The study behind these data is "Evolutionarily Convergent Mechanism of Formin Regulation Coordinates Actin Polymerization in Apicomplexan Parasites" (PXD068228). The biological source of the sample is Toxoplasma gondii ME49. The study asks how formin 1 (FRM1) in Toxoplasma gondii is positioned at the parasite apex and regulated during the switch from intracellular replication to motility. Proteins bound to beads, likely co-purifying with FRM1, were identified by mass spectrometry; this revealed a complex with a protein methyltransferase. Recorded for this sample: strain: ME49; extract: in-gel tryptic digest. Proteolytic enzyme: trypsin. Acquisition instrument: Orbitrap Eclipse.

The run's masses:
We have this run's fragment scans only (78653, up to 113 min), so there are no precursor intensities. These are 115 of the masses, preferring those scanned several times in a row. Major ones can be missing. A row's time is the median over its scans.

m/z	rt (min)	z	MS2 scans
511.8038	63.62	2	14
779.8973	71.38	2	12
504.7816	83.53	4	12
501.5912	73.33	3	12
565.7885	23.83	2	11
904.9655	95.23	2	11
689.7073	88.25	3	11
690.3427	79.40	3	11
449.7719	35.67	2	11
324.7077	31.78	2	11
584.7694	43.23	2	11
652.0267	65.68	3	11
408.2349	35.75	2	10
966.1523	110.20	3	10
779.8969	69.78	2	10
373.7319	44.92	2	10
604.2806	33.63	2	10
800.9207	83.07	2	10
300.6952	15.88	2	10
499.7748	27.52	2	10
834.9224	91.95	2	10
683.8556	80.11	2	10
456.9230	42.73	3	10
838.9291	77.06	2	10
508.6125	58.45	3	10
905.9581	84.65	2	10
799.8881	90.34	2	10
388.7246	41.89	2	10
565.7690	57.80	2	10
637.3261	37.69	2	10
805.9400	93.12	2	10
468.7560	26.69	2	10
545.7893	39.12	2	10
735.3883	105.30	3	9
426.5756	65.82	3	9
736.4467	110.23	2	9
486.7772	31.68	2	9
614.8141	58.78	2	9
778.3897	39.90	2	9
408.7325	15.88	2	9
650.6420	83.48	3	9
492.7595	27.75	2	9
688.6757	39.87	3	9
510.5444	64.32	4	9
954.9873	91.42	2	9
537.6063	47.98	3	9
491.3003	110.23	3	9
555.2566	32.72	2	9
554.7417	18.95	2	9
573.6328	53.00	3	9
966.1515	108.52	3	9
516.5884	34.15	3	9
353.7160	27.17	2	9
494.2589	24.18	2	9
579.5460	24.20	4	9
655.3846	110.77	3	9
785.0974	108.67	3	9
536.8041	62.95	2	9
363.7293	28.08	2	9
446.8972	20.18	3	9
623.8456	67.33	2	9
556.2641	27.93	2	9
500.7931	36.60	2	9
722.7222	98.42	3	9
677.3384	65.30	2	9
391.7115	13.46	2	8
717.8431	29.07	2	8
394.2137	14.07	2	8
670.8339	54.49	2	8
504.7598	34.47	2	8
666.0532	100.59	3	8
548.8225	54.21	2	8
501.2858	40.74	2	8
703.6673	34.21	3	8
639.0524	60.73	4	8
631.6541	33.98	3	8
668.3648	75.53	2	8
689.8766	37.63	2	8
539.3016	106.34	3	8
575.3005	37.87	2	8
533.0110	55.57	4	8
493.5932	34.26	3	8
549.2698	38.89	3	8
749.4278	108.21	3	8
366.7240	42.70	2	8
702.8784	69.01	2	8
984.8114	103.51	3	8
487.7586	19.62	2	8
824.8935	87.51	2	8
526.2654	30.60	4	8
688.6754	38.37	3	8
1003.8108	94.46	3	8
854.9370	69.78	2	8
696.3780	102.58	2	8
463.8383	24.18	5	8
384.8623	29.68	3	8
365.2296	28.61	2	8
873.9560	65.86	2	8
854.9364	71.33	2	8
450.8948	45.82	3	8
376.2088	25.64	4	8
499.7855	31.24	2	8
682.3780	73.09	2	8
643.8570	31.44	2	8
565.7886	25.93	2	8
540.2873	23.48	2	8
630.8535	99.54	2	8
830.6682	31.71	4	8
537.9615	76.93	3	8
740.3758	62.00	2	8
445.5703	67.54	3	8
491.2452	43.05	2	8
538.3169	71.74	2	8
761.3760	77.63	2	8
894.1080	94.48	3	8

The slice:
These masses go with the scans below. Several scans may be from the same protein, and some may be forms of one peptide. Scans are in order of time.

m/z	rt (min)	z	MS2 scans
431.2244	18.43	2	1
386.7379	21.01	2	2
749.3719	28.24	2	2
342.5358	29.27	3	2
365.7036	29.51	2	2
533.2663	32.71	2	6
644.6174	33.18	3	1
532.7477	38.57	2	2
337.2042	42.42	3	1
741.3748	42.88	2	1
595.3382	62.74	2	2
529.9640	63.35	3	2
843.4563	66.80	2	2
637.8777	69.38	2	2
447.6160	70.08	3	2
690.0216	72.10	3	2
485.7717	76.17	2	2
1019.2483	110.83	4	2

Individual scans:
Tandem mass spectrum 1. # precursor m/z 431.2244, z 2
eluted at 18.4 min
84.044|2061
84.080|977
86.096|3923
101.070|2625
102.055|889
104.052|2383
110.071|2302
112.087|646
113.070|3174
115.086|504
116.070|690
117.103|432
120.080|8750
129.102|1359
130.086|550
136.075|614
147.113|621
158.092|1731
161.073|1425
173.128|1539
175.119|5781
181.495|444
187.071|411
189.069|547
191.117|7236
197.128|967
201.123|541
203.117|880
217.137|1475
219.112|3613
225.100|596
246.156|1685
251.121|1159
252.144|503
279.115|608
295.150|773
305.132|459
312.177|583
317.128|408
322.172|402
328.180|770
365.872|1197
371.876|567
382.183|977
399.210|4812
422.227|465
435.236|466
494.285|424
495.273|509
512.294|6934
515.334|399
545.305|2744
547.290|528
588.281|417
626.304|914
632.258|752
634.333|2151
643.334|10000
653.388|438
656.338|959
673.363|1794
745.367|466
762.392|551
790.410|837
Identified fragments:
mz,ion
175.119,y1 +R
312.177,y2 +H
399.210,y3 +S
512.294,y4 +I
643.334,y5 +M
322.172,y5^2
790.410,y6 +F
219.112,b2 +AF
158.092,y1-17
295.150,y2-17
382.183,y3-17
494.285,y4-18
626.304,y5-17
191.117,a2
173.128,internal IS-28
201.123,internal IS
225.100,internal SH
251.121,internal FM-28
279.115,internal FM
86.096,Imm-L/I
104.052,Imm-M
110.071,Imm-H
112.087,Imm-R-17
120.080,Imm-F
Peptide call: AFMISHR [near certain]
From: Myosin H (TGME49_243250, A0A125YQD4)

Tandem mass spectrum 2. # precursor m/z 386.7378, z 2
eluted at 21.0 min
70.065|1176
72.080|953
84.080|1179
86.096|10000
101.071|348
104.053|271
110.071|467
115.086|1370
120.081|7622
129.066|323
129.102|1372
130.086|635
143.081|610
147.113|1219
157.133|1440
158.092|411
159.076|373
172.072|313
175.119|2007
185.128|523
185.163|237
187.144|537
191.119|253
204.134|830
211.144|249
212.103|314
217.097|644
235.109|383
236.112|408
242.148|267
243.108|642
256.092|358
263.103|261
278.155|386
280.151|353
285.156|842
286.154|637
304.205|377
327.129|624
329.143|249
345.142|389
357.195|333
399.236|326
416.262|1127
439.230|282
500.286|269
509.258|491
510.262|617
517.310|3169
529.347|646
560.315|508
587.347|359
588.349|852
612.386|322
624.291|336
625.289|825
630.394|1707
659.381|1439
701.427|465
Identified fragments:
mz,ion
175.119,y1 +R
416.262,y3 +IQ
517.310,y4 +T
630.394,y5 +L
701.427,y6 +A
143.081,b2 +AA
158.092,y1-17
286.154,y2-17
399.236,y3-17
500.286,y4-17
612.386,y5-18
115.086,a2
157.133,internal AL-28
185.128,internal AL
242.148,internal IQ
86.096,Imm-L/I
101.071,Imm-Q
Peptide call: AALTIQR [very likely]
From: Myosin H (TGME49_243250, A0A125YQD4)

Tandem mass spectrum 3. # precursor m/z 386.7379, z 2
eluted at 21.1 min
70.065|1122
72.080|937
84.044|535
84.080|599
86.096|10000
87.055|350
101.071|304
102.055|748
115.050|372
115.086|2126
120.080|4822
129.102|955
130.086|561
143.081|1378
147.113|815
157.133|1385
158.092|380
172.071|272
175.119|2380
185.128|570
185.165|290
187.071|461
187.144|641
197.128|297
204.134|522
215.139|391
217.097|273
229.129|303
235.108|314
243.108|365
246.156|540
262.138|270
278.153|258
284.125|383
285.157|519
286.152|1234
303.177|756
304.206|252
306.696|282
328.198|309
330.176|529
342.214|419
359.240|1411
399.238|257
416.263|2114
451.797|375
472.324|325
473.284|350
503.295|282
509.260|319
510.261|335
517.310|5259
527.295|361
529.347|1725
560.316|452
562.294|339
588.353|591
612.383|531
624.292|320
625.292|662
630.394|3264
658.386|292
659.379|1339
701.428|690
The same precursor as scan 2 and at about the same time. The peaks in common include that scan's b2, y1, y3, y4, y5 and y6.
Identified fragments:
mz,ion
175.119,y1 +R
303.177,y2 +Q
416.263,y3 +I
517.310,y4 +T
630.394,y5 +L
701.428,y6 +A
143.081,b2 +AA
158.092,y1-17
286.152,y2-17
399.238,y3-17
612.383,y5-18
306.696,y5-18^2
342.214,y6-18^2
115.086,a2
157.133,internal AL-28
185.128,internal AL
187.144,internal LT-28
197.128,internal LT-18
215.139,internal LT
84.044,Imm-Q-17
86.096,Imm-L/I
101.071,Imm-Q
Peptide call: AALTIQR [near certain]
From: Myosin H (TGME49_243250, A0A125YQD4)

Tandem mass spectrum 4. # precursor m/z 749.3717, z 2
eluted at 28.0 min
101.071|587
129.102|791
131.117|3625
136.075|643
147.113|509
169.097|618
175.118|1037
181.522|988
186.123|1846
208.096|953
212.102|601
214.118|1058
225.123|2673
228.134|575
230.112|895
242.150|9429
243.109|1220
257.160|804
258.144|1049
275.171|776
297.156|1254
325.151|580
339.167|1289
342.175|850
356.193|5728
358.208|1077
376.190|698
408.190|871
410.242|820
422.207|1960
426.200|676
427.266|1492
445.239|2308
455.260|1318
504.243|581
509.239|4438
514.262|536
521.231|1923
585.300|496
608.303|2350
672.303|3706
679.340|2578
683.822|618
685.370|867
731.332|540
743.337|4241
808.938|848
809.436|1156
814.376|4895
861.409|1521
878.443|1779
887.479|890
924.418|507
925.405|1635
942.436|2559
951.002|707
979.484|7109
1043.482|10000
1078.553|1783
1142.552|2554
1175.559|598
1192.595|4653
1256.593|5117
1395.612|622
Identified fragments:
mz,ion
147.113,y1 +K
275.171,y2 +Q
422.207,y3 +M(+15.99)
509.239,y4 +S
672.303,y5 +Y
743.337,y6 +A
814.376,y7 +A
942.436,y8 +Q
1043.482,y9 +T
1142.552,y10 +V
1256.593,y11 +N
242.150,b2 +LQ
356.193,b3 +N
455.260,b4 +V
129.102,y1-18
257.160,y2-18
258.144,y2-17
358.208,y3-64
445.239,y4-64
608.303,y5-64
679.340,y6-64
924.418,y8-18
925.405,y8-17
979.484,y9-64
1078.553,y10-64
1192.595,y11-64
683.822,y12-18^2
225.123,b2-17
339.167,b3-17
427.266,a4
186.123,internal NV-28
212.102,internal TQ-18
214.118,internal NV
230.112,internal TQ
243.109,internal QN
342.175,internal QNV
101.071,Imm-Q
136.075,Imm-Y
Peptide call: LQNVTQAAYSM(+15.99)QK [near certain]
From: Myosin H (TGME49_243250, A0A125YQD4)

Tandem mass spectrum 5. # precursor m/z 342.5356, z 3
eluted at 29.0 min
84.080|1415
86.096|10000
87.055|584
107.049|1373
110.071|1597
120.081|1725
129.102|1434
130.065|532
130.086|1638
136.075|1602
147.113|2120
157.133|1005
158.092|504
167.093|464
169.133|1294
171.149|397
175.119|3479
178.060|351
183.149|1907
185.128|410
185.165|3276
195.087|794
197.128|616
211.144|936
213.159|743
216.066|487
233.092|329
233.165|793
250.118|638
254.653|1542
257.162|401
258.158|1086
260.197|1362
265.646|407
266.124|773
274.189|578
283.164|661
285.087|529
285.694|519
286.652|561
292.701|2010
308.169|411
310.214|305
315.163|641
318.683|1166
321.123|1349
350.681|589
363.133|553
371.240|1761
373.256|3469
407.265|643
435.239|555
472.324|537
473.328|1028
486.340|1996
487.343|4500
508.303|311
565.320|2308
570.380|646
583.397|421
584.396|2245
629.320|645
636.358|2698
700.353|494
Identified fragments:
mz,ion
175.119,y1 +R
435.239,y3 +LM(+15.99)
286.652,y4^2 +H
629.320,y5 +G
315.163,y5^2
700.353,y6 +A
350.681,y6^2
213.159,b2 +LV
158.092,y1-17
258.158,y2-64
371.240,y3-64
254.653,y4-64^2
565.320,y5-64
283.164,y5-64^2
636.358,y6-64
318.683,y6-64^2
185.165,a2
266.124,internal AGH
308.169,internal GHL
86.096,Imm-L/I
110.071,Imm-H
Peptide call: LVLAGHLM(+15.99)R [near certain]
From: Myosin H (TGME49_243250, A0A125YQD4)

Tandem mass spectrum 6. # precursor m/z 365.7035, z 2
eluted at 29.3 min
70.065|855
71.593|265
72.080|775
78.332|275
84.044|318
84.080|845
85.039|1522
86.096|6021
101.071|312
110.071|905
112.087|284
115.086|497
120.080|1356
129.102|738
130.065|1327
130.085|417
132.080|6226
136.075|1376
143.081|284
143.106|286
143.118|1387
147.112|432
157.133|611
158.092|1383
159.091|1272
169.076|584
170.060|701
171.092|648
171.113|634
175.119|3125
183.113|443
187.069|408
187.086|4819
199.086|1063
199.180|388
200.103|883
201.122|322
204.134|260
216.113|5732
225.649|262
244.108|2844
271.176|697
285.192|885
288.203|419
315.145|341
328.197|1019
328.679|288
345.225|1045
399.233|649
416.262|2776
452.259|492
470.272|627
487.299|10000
Identified fragments:
mz,ion
175.119,y1 +R
288.203,y2 +I
345.225,y3 +G
416.262,y4 +A
487.299,y5 +A
244.108,b2 +GW
315.145,b3 +A
158.092,y1-17
271.176,y2-17
328.197,y3-17
399.233,y4-17
470.272,y5-17
328.679,y6-17^2
216.113,a2
115.086,internal AA-28
143.081,internal AA
143.118,internal GI-28
171.113,internal GI
200.103,internal AAG
86.096,Imm-L/I
112.087,Imm-R-17
159.091,Imm-W
Peptide call: GWAAGIR [near certain]
From: Myosin H (TGME49_243250, A0A125YQD4)

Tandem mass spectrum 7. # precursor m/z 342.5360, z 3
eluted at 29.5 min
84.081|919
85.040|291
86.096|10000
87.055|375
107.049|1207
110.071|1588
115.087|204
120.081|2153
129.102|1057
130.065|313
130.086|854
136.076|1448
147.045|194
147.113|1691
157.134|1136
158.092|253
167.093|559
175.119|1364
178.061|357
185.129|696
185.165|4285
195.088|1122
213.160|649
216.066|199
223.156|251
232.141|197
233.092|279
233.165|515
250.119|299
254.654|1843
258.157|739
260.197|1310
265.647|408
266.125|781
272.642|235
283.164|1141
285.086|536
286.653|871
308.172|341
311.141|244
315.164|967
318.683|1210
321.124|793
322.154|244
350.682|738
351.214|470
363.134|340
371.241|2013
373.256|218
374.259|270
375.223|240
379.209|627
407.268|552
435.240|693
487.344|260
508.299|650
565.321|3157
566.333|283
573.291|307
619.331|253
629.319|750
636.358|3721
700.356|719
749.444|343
The same precursor as scan 5 and at about the same time. Recurring here: that scan's b2, y1, y3, y4^2, y5, y5^2, y6 and y6^2.
Identified fragments:
mz,ion
175.119,y1 +R
322.154,y2 +M(+15.99)
435.240,y3 +L
286.653,y4^2 +H
629.319,y5 +G
315.164,y5^2
700.356,y6 +A
350.682,y6^2
213.160,b2 +LV
158.092,y1-17
258.157,y2-64
371.241,y3-64
508.299,y4-64
254.654,y4-64^2
565.321,y5-64
283.164,y5-64^2
636.358,y6-64
318.683,y6-64^2
749.444,y7-64
185.165,a2
266.125,internal AGH
308.172,internal GHL
379.209,internal LAGH
86.096,Imm-L/I
110.071,Imm-H
Peptide call: LVLAGHLM(+15.99)R [near certain]
From: Myosin H (TGME49_243250, A0A125YQD4)

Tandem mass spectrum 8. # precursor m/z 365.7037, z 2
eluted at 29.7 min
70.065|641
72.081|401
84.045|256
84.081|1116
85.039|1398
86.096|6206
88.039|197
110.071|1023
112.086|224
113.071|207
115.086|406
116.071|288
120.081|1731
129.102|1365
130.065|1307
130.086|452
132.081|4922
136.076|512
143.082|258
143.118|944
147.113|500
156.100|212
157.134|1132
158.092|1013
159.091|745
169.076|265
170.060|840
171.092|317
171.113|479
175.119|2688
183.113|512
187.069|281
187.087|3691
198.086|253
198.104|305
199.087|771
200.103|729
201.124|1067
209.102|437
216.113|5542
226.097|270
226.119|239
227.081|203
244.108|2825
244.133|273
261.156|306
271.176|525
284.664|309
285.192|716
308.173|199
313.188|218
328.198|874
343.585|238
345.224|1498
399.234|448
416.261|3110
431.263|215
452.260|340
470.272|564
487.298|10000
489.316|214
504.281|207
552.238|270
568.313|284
The same precursor as scan 6 and at about the same time. Recurring here: scan 6's b2, y1, y3, y4 and y5.
Identified fragments:
mz,ion
175.119,y1 +R
345.224,y3 +GI
416.261,y4 +A
487.298,y5 +A
244.108,b2 +GW
158.092,y1-17
271.176,y2-17
328.198,y3-17
399.234,y4-17
470.272,y5-17
226.097,b2-18
216.113,a2
115.086,internal AA-28
143.082,internal AA
143.118,internal GI-28
171.113,internal GI
200.103,internal AAG
313.188,internal AAGI
86.096,Imm-L/I
112.086,Imm-R-17
159.091,Imm-W
Peptide call: GWAAGIR [near certain]
From: Myosin H (TGME49_243250, A0A125YQD4)

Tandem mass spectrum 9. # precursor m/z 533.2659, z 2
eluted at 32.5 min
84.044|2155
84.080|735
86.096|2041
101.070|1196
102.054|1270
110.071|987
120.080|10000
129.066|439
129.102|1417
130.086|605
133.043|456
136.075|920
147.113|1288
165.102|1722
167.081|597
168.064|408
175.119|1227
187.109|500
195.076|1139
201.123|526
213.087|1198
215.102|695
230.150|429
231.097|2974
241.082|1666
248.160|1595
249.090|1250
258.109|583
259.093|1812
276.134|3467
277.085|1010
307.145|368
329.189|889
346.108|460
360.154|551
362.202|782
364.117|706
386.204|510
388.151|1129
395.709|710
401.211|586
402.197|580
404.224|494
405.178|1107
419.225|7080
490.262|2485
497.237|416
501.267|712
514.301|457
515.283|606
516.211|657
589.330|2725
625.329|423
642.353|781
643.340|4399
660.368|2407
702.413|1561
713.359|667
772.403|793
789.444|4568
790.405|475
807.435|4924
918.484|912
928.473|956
Identified fragments:
mz,ion
147.113,y1 +K
248.160,y2 +T
362.202,y3 +N
419.225,y4 +G
660.368,y6 +QL
807.435,y7 +F
404.224,y7^2
259.093,b2 +EE
129.102,y1-18
130.086,y1-17
230.150,y2-18
401.211,y4-18
402.197,y4-17
514.301,y5-18
515.283,y5-17
642.353,y6-18
643.340,y6-17
790.405,y7-17
395.709,y7-17^2
241.082,b2-18
388.151,b3-18
516.211,b4-18
102.054,a1
231.097,a2
276.134,internal FQ
386.204,internal LGNT
405.178,internal EFQ
84.044,Imm-E-18
84.080,Imm-K-17
86.096,Imm-L/I
101.070,Imm-Q
120.080,Imm-F
Peptide call: EEFQLGNTK [near certain]
From: Myosin H (TGME49_243250, A0A125YQD4)

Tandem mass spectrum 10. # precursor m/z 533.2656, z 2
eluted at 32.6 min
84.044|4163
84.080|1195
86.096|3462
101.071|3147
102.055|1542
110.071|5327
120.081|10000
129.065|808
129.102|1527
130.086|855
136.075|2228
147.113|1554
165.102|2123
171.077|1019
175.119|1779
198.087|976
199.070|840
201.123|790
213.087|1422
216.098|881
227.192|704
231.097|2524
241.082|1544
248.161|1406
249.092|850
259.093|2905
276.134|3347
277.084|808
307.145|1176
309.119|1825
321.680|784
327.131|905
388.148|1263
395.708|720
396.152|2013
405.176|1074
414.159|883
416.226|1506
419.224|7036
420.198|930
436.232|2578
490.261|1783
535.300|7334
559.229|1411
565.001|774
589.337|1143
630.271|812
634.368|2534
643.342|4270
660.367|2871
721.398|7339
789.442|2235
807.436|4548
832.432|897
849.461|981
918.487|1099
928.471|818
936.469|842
Same precursor as scan 9 and at about the same time. Recurring here: scan 9's b2, y1, y2, y4, y6 and y7.
Identified fragments:
mz,ion
147.113,y1 +K
248.161,y2 +T
419.224,y4 +GN
660.367,y6 +QL
807.436,y7 +F
259.093,b2 +EE
129.102,y1-18
130.086,y1-17
643.342,y6-17
321.680,y6-18^2
395.708,y7-17^2
241.082,b2-18
388.148,b3-18
630.271,b5-17
102.055,a1
231.097,a2
405.176,internal EFQ
84.044,Imm-E-18
84.080,Imm-K-17
86.096,Imm-L/I
101.071,Imm-Q
120.081,Imm-F
Peptide call: EEFQLGNTK [near certain]
From: Myosin H (TGME49_243250, A0A125YQD4)
Probable co-eluting peptide: ESQSVVNFR, charge 2, m/z 533.27; its peaks: y1 175.119, y3 436.232, y4 535.300, y5 634.368, y6 721.398, y7 849.461

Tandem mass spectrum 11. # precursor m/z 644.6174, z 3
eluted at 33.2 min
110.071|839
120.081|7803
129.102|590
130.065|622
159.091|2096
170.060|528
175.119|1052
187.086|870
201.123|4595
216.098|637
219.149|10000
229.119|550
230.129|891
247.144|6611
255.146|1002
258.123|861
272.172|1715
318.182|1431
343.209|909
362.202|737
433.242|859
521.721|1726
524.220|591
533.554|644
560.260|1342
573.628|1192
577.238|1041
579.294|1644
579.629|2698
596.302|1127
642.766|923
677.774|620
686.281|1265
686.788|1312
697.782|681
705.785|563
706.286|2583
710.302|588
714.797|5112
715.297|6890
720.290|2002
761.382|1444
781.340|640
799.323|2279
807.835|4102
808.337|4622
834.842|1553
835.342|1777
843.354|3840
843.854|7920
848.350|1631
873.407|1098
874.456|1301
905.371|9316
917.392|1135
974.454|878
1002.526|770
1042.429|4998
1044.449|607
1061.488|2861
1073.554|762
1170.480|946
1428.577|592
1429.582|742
Identified fragments:
mz,ion
175.119,y1 +R
272.172,y2 +P
343.209,y3 +A
560.260,y5 +GC(+57.02)
720.290,y6 +C(+57.02)
848.350,y7 +Q
905.371,y8 +G
1042.429,y9 +H
521.721,y9^2
1170.480,y10 +Q
642.766,y11^2 +N
686.281,y12^2 +S
1428.577,y13 +G
714.797,y13^2
807.835,y14^2 +W
843.354,y15^2 +A
247.144,b2 +VF
318.182,b3 +A
686.788,b12^2
1429.582,b13 +G
715.297,b13^2
255.146,y2-17
577.238,y10-17^2
677.774,y12-17^2
705.785,y13-18^2
706.286,y13-17^2
799.323,y14-17^2
834.842,y15-17^2
219.149,a2
230.129,internal AW-28
258.123,internal AW
110.071,Imm-H
120.081,Imm-F
159.091,Imm-W
808.337,y14^2 isotope
835.342,y15-17^2 isotope
Peptide call: VFAWGSNQHGQC(+57.02)GC(+57.02)APR [near certain]
From: Myosin H (TGME49_243250, A0A125YQD4)

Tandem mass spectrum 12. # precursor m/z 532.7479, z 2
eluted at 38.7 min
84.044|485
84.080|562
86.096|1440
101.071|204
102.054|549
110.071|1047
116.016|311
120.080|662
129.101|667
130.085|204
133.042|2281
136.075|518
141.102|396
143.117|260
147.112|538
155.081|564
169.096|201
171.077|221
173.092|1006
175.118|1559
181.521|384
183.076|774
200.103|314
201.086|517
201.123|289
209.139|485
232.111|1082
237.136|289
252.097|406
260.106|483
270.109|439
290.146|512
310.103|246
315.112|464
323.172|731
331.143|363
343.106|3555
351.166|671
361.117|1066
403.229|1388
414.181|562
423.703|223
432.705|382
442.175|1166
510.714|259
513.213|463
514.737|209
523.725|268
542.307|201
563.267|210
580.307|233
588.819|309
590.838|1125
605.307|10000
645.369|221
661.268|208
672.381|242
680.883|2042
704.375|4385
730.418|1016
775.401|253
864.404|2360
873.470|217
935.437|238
Identified fragments:
mz,ion
175.118,y1 +R
290.146,y2 +D
403.229,y3 +L
605.307,y5 +AM
704.375,y6 +V
864.404,y7 +C(+57.02)
432.705,y7^2
935.437,y8 +A
201.086,b2 +EA
361.117,b3 +C(+57.02)
423.703,y7-18^2
183.076,b2-18
343.106,b3-18
442.175,b4-18
513.213,b5-18
102.054,a1
173.092,a2
232.111,internal C(+57.02)V-28
260.106,internal C(+57.02)V
331.143,internal AC(+57.02)V
84.044,Imm-E-18
86.096,Imm-L/I
133.042,Imm-C(cam)
Peptide call: EAC(+57.02)VAMLDR [near certain]
From: Myosin H (TGME49_243250, A0A125YQD4)

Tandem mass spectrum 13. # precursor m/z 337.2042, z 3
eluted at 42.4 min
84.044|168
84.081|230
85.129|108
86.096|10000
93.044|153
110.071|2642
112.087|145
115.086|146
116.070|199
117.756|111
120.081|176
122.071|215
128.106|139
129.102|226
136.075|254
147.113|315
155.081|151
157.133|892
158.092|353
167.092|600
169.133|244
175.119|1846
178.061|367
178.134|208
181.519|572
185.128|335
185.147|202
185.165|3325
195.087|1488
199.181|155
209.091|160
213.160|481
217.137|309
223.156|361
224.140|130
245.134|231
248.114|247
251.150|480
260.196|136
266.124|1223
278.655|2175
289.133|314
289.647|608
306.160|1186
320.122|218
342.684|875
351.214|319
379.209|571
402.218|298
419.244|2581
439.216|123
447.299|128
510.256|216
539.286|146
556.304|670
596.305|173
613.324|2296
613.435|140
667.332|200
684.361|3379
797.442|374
Compared with scan 5, this peptide measures about 15.99 Da lighter. The peaks in common include that scan's b2 and y1. Moved by the same mass, divided by the ion's charge: that scan's y3 to 419.244, y4^2 to 278.655, y5 to 613.324, y6 to 684.361, y6^2 to 342.684.
Identified fragments:
mz,ion
175.119,y1 +R
306.160,y2 +M
419.244,y3 +L
556.304,y4 +H
278.655,y4^2
613.324,y5 +G
684.361,y6 +A
342.684,y6^2
797.442,y7 +L
213.160,b2 +LV
158.092,y1-17
289.133,y2-17
402.218,y3-17
667.332,y6-17
185.165,a2
157.133,internal LA-28
167.092,internal GH-28
185.128,internal LA
195.087,internal GH
217.137,internal LM-28
223.156,internal HL-28
245.134,internal LM
251.150,internal HL
266.124,internal AGH
379.209,internal LAGH
86.096,Imm-L/I
110.071,Imm-H
112.087,Imm-R-17
Peptide call: LVLAGHLMR [near certain]
From: Myosin H (TGME49_243250, A0A125YQD4)

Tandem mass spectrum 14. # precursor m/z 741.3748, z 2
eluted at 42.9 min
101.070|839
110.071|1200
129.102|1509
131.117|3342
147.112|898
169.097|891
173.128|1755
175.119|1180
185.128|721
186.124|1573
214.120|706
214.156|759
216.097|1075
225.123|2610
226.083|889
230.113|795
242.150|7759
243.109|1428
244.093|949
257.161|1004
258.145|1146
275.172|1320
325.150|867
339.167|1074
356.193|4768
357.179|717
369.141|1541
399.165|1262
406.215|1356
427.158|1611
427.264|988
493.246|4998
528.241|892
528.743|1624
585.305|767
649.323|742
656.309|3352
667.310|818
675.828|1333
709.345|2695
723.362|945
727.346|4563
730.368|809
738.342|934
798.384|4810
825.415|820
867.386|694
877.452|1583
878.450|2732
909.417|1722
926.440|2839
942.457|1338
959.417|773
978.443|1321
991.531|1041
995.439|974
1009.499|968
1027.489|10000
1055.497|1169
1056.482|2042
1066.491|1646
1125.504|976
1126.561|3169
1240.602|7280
Relative to scan 4, this peptide measures about 15.99 Da lighter. The peaks in common include that scan's b2, b3, y1 and y2. Moved by the same mass: that scan's y3 to 406.215, y4 to 493.246, y5 to 656.309, y6 to 727.346, y7 to 798.384.
Identified fragments:
mz,ion
147.112,y1 +K
275.172,y2 +Q
406.215,y3 +M
493.246,y4 +S
656.309,y5 +Y
727.346,y6 +A
798.384,y7 +A
926.440,y8 +Q
1027.489,y9 +T
1126.561,y10 +V
1240.602,y11 +N
242.150,b2 +LQ
356.193,b3 +N
129.102,y1-18
257.161,y2-18
258.145,y2-17
909.417,y8-17
675.828,y12-18^2
225.123,b2-17
339.167,b3-17
214.156,a2
186.124,internal NV-28
214.120,internal NV
230.113,internal TQ
243.109,internal QN
101.070,Imm-Q
Peptide call: LQNVTQAAYSMQK [near certain]
From: Myosin H (TGME49_243250, A0A125YQD4)
Probable co-eluting peptide: SISQAQEAESEFR, charge 2, m/z 741.34; its peaks: y1 175.119, y5 667.310, y6 738.342, y7 867.386, y8 995.439

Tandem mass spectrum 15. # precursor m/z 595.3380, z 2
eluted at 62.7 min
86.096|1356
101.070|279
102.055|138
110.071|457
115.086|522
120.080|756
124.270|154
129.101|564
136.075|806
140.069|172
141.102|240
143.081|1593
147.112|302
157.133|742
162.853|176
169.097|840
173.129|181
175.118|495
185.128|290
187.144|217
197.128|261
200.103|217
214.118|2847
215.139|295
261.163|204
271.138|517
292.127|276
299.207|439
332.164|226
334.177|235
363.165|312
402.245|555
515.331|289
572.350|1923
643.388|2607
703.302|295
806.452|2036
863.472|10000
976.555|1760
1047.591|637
Identified fragments:
mz,ion
175.118,y1 +R
402.245,y4 +GGL
515.331,y5 +I
572.350,y6 +G
643.388,y7 +A
806.452,y8 +Y
863.472,y9 +G
976.555,y10 +I
1047.591,y11 +A
143.081,b2 +AA
214.118,b3 +A
115.086,a2
157.133,internal AI-28
185.128,internal AI
292.127,internal GYA
334.177,internal IGY
86.096,Imm-L/I
136.075,Imm-Y
Peptide call: AAAIGYAGIGGLR [near certain]
From: Myosin H (TGME49_243250, A0A125YQD4)

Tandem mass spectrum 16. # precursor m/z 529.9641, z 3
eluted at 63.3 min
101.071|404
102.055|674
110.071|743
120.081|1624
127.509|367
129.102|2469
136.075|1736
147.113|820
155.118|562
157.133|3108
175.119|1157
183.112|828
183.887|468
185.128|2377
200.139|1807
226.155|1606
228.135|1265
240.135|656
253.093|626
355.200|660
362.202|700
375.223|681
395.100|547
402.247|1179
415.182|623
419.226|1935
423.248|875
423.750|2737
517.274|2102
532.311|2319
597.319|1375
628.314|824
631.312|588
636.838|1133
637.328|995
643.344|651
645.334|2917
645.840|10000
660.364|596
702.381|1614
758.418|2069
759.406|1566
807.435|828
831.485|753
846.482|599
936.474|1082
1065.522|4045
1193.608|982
Compared with scan 9, this peptide measures about 522.35 Da heavier. Shared peaks include that scan's y1, y3, y4, y6 and y7.
Identified fragments:
mz,ion
147.113,y1 +K
362.202,y3 +NT
419.226,y4 +G
532.311,y5 +L
660.364,y6 +Q
807.435,y7 +F
936.474,y8 +E
1065.522,y9 +E
1193.608,y10 +K
597.319,y10^2
645.840,y11^2 +P
702.381,y12^2 +I
185.128,b2 +LA
129.102,y1-18
643.344,y6-17
636.838,y11-18^2
637.328,y11-17^2
157.133,a2
226.155,internal PK
355.200,internal PKE
631.312,internal PKEEF
101.071,Imm-Q
102.055,Imm-E
120.081,Imm-F
Peptide call: LAIPKEEFQLGNTK [near certain]
From: Myosin H (TGME49_243250, A0A125YQD4)

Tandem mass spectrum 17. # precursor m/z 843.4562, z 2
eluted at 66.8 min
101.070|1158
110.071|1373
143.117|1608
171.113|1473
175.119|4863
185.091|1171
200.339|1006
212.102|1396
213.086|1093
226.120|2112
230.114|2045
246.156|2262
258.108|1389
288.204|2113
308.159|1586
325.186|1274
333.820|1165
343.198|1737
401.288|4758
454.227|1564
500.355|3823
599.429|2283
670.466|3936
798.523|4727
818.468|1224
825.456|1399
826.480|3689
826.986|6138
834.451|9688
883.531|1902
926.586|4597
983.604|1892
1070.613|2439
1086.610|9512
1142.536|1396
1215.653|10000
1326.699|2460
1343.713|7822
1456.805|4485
Identified fragments:
mz,ion
175.119,y1 +R
288.204,y2 +L
401.288,y3 +L
500.355,y4 +V
599.429,y5 +V
670.466,y6 +A
798.523,y7 +Q
926.586,y8 +Q
1086.610,y9 +C(+57.02)
1215.653,y10 +E
1343.713,y11 +Q
1456.805,y12 +L
230.114,b2 +QT
343.198,b3 +L
1326.699,y11-17
212.102,b2-18
213.086,b2-17
325.186,b3-18
454.227,b4-17
101.070,a1
834.451,p-18^2
143.117,internal AV-28
171.113,internal AV
258.108,internal QE
Peptide call: QTLQEC(+57.02)QQAVVLLR [near certain]
From: Myosin H (TGME49_243250, A0A125YQD4)

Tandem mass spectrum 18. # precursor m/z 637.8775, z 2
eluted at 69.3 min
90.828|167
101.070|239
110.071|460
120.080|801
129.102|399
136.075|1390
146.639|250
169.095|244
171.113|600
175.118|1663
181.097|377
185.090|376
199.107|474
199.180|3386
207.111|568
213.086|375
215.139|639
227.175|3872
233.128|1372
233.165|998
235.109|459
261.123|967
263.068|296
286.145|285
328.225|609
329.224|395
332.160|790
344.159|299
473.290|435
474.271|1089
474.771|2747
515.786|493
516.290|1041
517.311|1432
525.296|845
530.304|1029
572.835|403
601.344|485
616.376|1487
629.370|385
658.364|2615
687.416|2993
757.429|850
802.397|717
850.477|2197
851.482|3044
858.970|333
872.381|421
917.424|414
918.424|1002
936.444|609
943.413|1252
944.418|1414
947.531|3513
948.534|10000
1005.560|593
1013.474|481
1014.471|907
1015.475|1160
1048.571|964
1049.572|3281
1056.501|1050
Identified fragments:
mz,ion
175.118,y1 +R
517.311,y4 +TIQ
616.376,y5 +V
687.416,y6 +A
850.477,y7 +Y
947.531,y8 +P
474.271,y8^2
1048.571,y9 +T
227.175,b2 +LL
328.225,b3 +T
515.786,y9-18^2
199.180,a2
629.370,p-17^2
332.160,internal PYA
101.070,Imm-Q
136.075,Imm-Y
Peptide call: LLTPYAVTIQR [near certain]
From: Myosin H (TGME49_243250, A0A125YQD4)
Probable co-eluting peptide: VIDHEYDAIVVGAGGAGLR, charge 3, m/z 638.00; its peaks: y6 530.304, y7 601.344, y8 658.364, y9 757.429, b7 872.381, b8 943.413, b9 1056.501

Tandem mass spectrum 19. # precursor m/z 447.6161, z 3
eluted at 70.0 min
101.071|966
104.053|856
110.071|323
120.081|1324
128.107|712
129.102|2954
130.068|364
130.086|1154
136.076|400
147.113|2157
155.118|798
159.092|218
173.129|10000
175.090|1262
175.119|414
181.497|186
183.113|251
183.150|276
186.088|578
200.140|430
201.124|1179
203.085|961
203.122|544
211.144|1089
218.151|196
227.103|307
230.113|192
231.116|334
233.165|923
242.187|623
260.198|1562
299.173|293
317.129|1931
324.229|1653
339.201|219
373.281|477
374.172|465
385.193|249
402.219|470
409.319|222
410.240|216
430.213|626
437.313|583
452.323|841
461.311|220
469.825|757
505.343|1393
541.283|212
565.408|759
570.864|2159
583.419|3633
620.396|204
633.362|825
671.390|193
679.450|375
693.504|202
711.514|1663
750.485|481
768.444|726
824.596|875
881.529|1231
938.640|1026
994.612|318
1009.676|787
Identified fragments:
mz,ion
147.113,y1 +K
260.198,y2 +L
373.281,y3 +I
583.419,y5 +PL
711.514,y6 +K
824.596,y7 +L
938.640,y8 +N
469.825,y8^2
1009.676,y9 +A
505.343,y9^2
570.864,y10^2 +M
620.396,y11^2 +V
201.124,b2 +TV
129.102,y1-18
130.086,y1-17
242.187,y2-18
461.311,y8-17^2
183.113,b2-18
385.193,b4-18
173.129,a2
175.090,internal MA-28
183.150,internal PL-28
186.088,internal AN
203.085,internal MA
203.122,internal VM-28
211.144,internal PL
231.116,internal VM
299.173,internal ANL
317.129,internal MAN
324.229,internal PLI
430.213,internal MANL
437.313,internal PLIL
452.323,internal LKPL
104.053,Imm-M
Peptide call: TVMANLKPLILK [near certain]
From: Myosin H (TGME49_243250, A0A125YQD4)

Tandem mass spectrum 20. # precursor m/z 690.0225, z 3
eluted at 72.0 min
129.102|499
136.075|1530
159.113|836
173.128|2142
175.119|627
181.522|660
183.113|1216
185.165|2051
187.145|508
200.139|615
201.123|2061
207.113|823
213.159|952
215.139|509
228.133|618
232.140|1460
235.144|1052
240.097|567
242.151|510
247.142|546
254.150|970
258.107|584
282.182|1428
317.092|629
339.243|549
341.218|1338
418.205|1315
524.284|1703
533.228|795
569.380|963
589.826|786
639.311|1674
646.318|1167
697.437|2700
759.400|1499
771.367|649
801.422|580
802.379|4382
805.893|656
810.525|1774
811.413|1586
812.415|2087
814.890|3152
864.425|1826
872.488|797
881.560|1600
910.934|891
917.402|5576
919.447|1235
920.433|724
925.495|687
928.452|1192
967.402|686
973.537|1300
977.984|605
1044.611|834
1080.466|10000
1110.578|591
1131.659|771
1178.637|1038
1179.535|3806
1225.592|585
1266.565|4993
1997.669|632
Identified fragments:
mz,ion
175.119,y1 +R
232.140,y2 +G
418.205,y4 +AD
533.228,y5 +D
646.318,y6 +L
759.400,y7 +L
872.488,y8 +L
973.537,y9 +T
1110.578,y10 +H
771.367,y14^2
814.890,y15^2 +S
864.425,y16^2 +V
928.452,y17^2 +Q
977.984,y18^2 +V
213.159,b2 +IV
341.218,b3 +Q
805.893,y15-18^2
919.447,y17-18^2
1179.535,b11-17
185.165,a2
Peptide call: IVQVSC(+57.02)GVDHTLLLDADGR [near certain]
From: Myosin H (TGME49_243250, A0A125YQD4)

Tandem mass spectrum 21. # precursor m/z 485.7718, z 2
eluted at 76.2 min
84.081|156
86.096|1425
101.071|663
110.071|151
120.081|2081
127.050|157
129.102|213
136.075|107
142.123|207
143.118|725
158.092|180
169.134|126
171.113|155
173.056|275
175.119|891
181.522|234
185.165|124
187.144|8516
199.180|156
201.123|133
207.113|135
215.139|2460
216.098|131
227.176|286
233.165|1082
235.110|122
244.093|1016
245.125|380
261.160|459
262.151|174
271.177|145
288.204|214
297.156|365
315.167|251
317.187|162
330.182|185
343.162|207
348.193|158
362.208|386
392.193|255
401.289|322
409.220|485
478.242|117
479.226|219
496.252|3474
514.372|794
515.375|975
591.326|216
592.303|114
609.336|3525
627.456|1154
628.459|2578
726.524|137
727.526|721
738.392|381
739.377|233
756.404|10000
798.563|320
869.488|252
Identified fragments:
mz,ion
175.119,y1 +R
262.151,y2 +S
409.220,y3 +F
496.252,y4 +S
609.336,y5 +L
756.404,y6 +F
869.488,y7 +L
215.139,b2 +TL
362.208,b3 +F
158.092,y1-17
245.125,y2-17
392.193,y3-17
478.242,y4-18
479.226,y4-17
591.326,y5-18
592.303,y5-17
738.392,y6-18
739.377,y6-17
187.144,a2
201.123,internal LS
207.113,internal SF-28
233.165,internal LF-28
235.110,internal SF
261.160,internal LF
330.182,internal FLS-18
348.193,internal FLS
86.096,Imm-L/I
120.081,Imm-F
Peptide call: TLFLSFSR [near certain]
From: Myosin H (TGME49_243250, A0A125YQD4)
Probable co-eluting peptide: GDAVILILR, charge 2, m/z 485.31; its peaks: b2 173.056, b3 244.093, y2 288.204, b4 343.162, y3 401.289, y4 514.372, y5 627.456, y6 726.524

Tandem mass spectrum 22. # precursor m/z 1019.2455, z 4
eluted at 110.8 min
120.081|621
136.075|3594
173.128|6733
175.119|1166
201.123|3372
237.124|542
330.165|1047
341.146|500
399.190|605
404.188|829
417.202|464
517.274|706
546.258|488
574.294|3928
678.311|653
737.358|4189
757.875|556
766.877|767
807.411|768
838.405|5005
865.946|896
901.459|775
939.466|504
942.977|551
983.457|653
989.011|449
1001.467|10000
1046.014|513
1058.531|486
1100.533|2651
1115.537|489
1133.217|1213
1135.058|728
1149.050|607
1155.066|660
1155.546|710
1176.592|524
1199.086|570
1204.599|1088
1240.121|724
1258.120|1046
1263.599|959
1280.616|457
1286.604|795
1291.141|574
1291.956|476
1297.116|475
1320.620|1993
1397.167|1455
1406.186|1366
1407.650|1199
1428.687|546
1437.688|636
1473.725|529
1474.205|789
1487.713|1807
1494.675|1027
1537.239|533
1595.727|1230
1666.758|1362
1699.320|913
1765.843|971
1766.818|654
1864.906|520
Identified fragments:
mz,ion
175.119,y1 +R
404.188,y3 +ND
517.274,y4 +L
574.294,y5 +G
737.358,y6 +Y
838.405,y7 +T
1001.467,y8 +Y
1100.533,y9 +V
1263.599,y10 +Y
1320.620,y11 +G
1407.650,y12 +S
1494.675,y13 +S
1595.727,y14 +T
1666.758,y15 +A
1765.843,y16 +V
1864.906,y17 +V
1428.687,y26^2
1291.956,y36^3
201.123,b2 +TV
330.165,b3 +E
417.202,b4 +S
678.311,b6 +FN
1155.066,b22^2
1204.599,b23^2 +V
1240.121,b24^2 +A
1406.186,b28^2
1487.713,b29^2 +Y
1537.239,b30^2 +V
983.457,y8-18
399.190,b4-18
546.258,b5-18
1046.014,b20-18^2
1397.167,b28-18^2
173.128,a2
341.146,internal PGAD
120.081,Imm-F
136.075,Imm-Y
Peptide call: TVESFNPGADLSHVELGAFHTVVATSSGYVYTYGLNDR [near certain]
From: Myosin H (TGME49_243250, A0A125YQD4)

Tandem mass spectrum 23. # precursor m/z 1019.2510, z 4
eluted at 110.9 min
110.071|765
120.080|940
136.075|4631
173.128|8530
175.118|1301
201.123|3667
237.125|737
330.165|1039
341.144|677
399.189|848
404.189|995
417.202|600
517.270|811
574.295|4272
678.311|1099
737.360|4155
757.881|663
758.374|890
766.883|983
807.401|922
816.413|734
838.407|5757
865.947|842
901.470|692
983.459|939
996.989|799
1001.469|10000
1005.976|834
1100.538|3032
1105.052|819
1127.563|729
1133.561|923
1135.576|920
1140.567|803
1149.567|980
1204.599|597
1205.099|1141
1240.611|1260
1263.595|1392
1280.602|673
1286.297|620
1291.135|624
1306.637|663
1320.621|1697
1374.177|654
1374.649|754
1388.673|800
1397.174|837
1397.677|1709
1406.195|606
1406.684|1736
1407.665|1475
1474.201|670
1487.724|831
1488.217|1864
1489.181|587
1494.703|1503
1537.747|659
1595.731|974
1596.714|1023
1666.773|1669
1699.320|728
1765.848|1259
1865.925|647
The same precursor as scan 22 and at about the same time. The peaks in common include that scan's y9, y10, y11, y12, y13, y14, y15 and y16.
Identified fragments:
mz,ion
175.118,y1 +R
404.189,y3 +ND
517.270,y4 +L
574.295,y5 +G
737.360,y6 +Y
838.407,y7 +T
1001.469,y8 +Y
1100.538,y9 +V
1263.595,y10 +Y
1320.621,y11 +G
1407.665,y12 +S
1494.703,y13 +S
1595.731,y14 +T
1666.773,y15 +A
1765.848,y16 +V
201.123,b2 +TV
330.165,b3 +E
417.202,b4 +S
678.311,b6 +FN
1204.599,b23^2
1406.195,b28^2
1487.724,b29^2 +Y
983.459,y8-18
399.189,b4-18
1397.174,b28-18^2
1397.677,b28-17^2
173.128,a2
341.144,internal PGAD
110.071,Imm-H
120.080,Imm-F
136.075,Imm-Y
1205.099,b23^2 isotope
1488.217,b29^2 isotope
Peptide call: TVESFNPGADLSHVELGAFHTVVATSSGYVYTYGLNDR [very likely]
From: Myosin H (TGME49_243250, A0A125YQD4)

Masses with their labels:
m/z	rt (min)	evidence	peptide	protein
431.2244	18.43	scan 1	AFMISHR	Myosin H (A0A125YQD4)
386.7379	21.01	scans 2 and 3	AALTIQR	Myosin H (A0A125YQD4)
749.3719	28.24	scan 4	LQNVTQAAYSM(+15.99)QK	Myosin H (A0A125YQD4)
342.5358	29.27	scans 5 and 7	LVLAGHLM(+15.99)R	Myosin H (A0A125YQD4)
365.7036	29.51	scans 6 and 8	GWAAGIR	Myosin H (A0A125YQD4)
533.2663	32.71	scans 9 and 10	EEFQLGNTK	Myosin H (A0A125YQD4)
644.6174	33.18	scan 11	VFAWGSNQHGQC(+57.02)GC(+57.02)APR	Myosin H (A0A125YQD4)
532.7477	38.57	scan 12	EAC(+57.02)VAMLDR	Myosin H (A0A125YQD4)
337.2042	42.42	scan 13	LVLAGHLMR	Myosin H (A0A125YQD4)
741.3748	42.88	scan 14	LQNVTQAAYSMQK	Myosin H (A0A125YQD4)
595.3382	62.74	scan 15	AAAIGYAGIGGLR	Myosin H (A0A125YQD4)
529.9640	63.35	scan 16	LAIPKEEFQLGNTK	Myosin H (A0A125YQD4)
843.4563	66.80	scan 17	QTLQEC(+57.02)QQAVVLLR	Myosin H (A0A125YQD4)
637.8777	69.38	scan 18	LLTPYAVTIQR	Myosin H (A0A125YQD4)
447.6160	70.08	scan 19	TVMANLKPLILK	Myosin H (A0A125YQD4)
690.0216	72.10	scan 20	IVQVSC(+57.02)GVDHTLLLDADGR	Myosin H (A0A125YQD4)
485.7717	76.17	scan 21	TLFLSFSR	Myosin H (A0A125YQD4)
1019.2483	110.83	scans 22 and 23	TVESFNPGADLSHVELGAFHTVVATSSGYVYTYGLNDR	Myosin H (A0A125YQD4)

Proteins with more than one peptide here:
- Scans 1, 2, 3, 4, 5, 6, 7, 8, 9, 10, 11, 12, 13, 14, 15, 16, 17, 18, 19, 20, 21, 22 and 23: 16 peptides of Myosin H (TGME49_243250, A0A125YQD4). These scans cover residues 722-744, 761-772, 784-791, 838-844, 871-883, 886-892, 947-957, 1006-1018, 1059-1067, 1071-1084, 1114-1158 and 1187-1222 of its 1513 residues.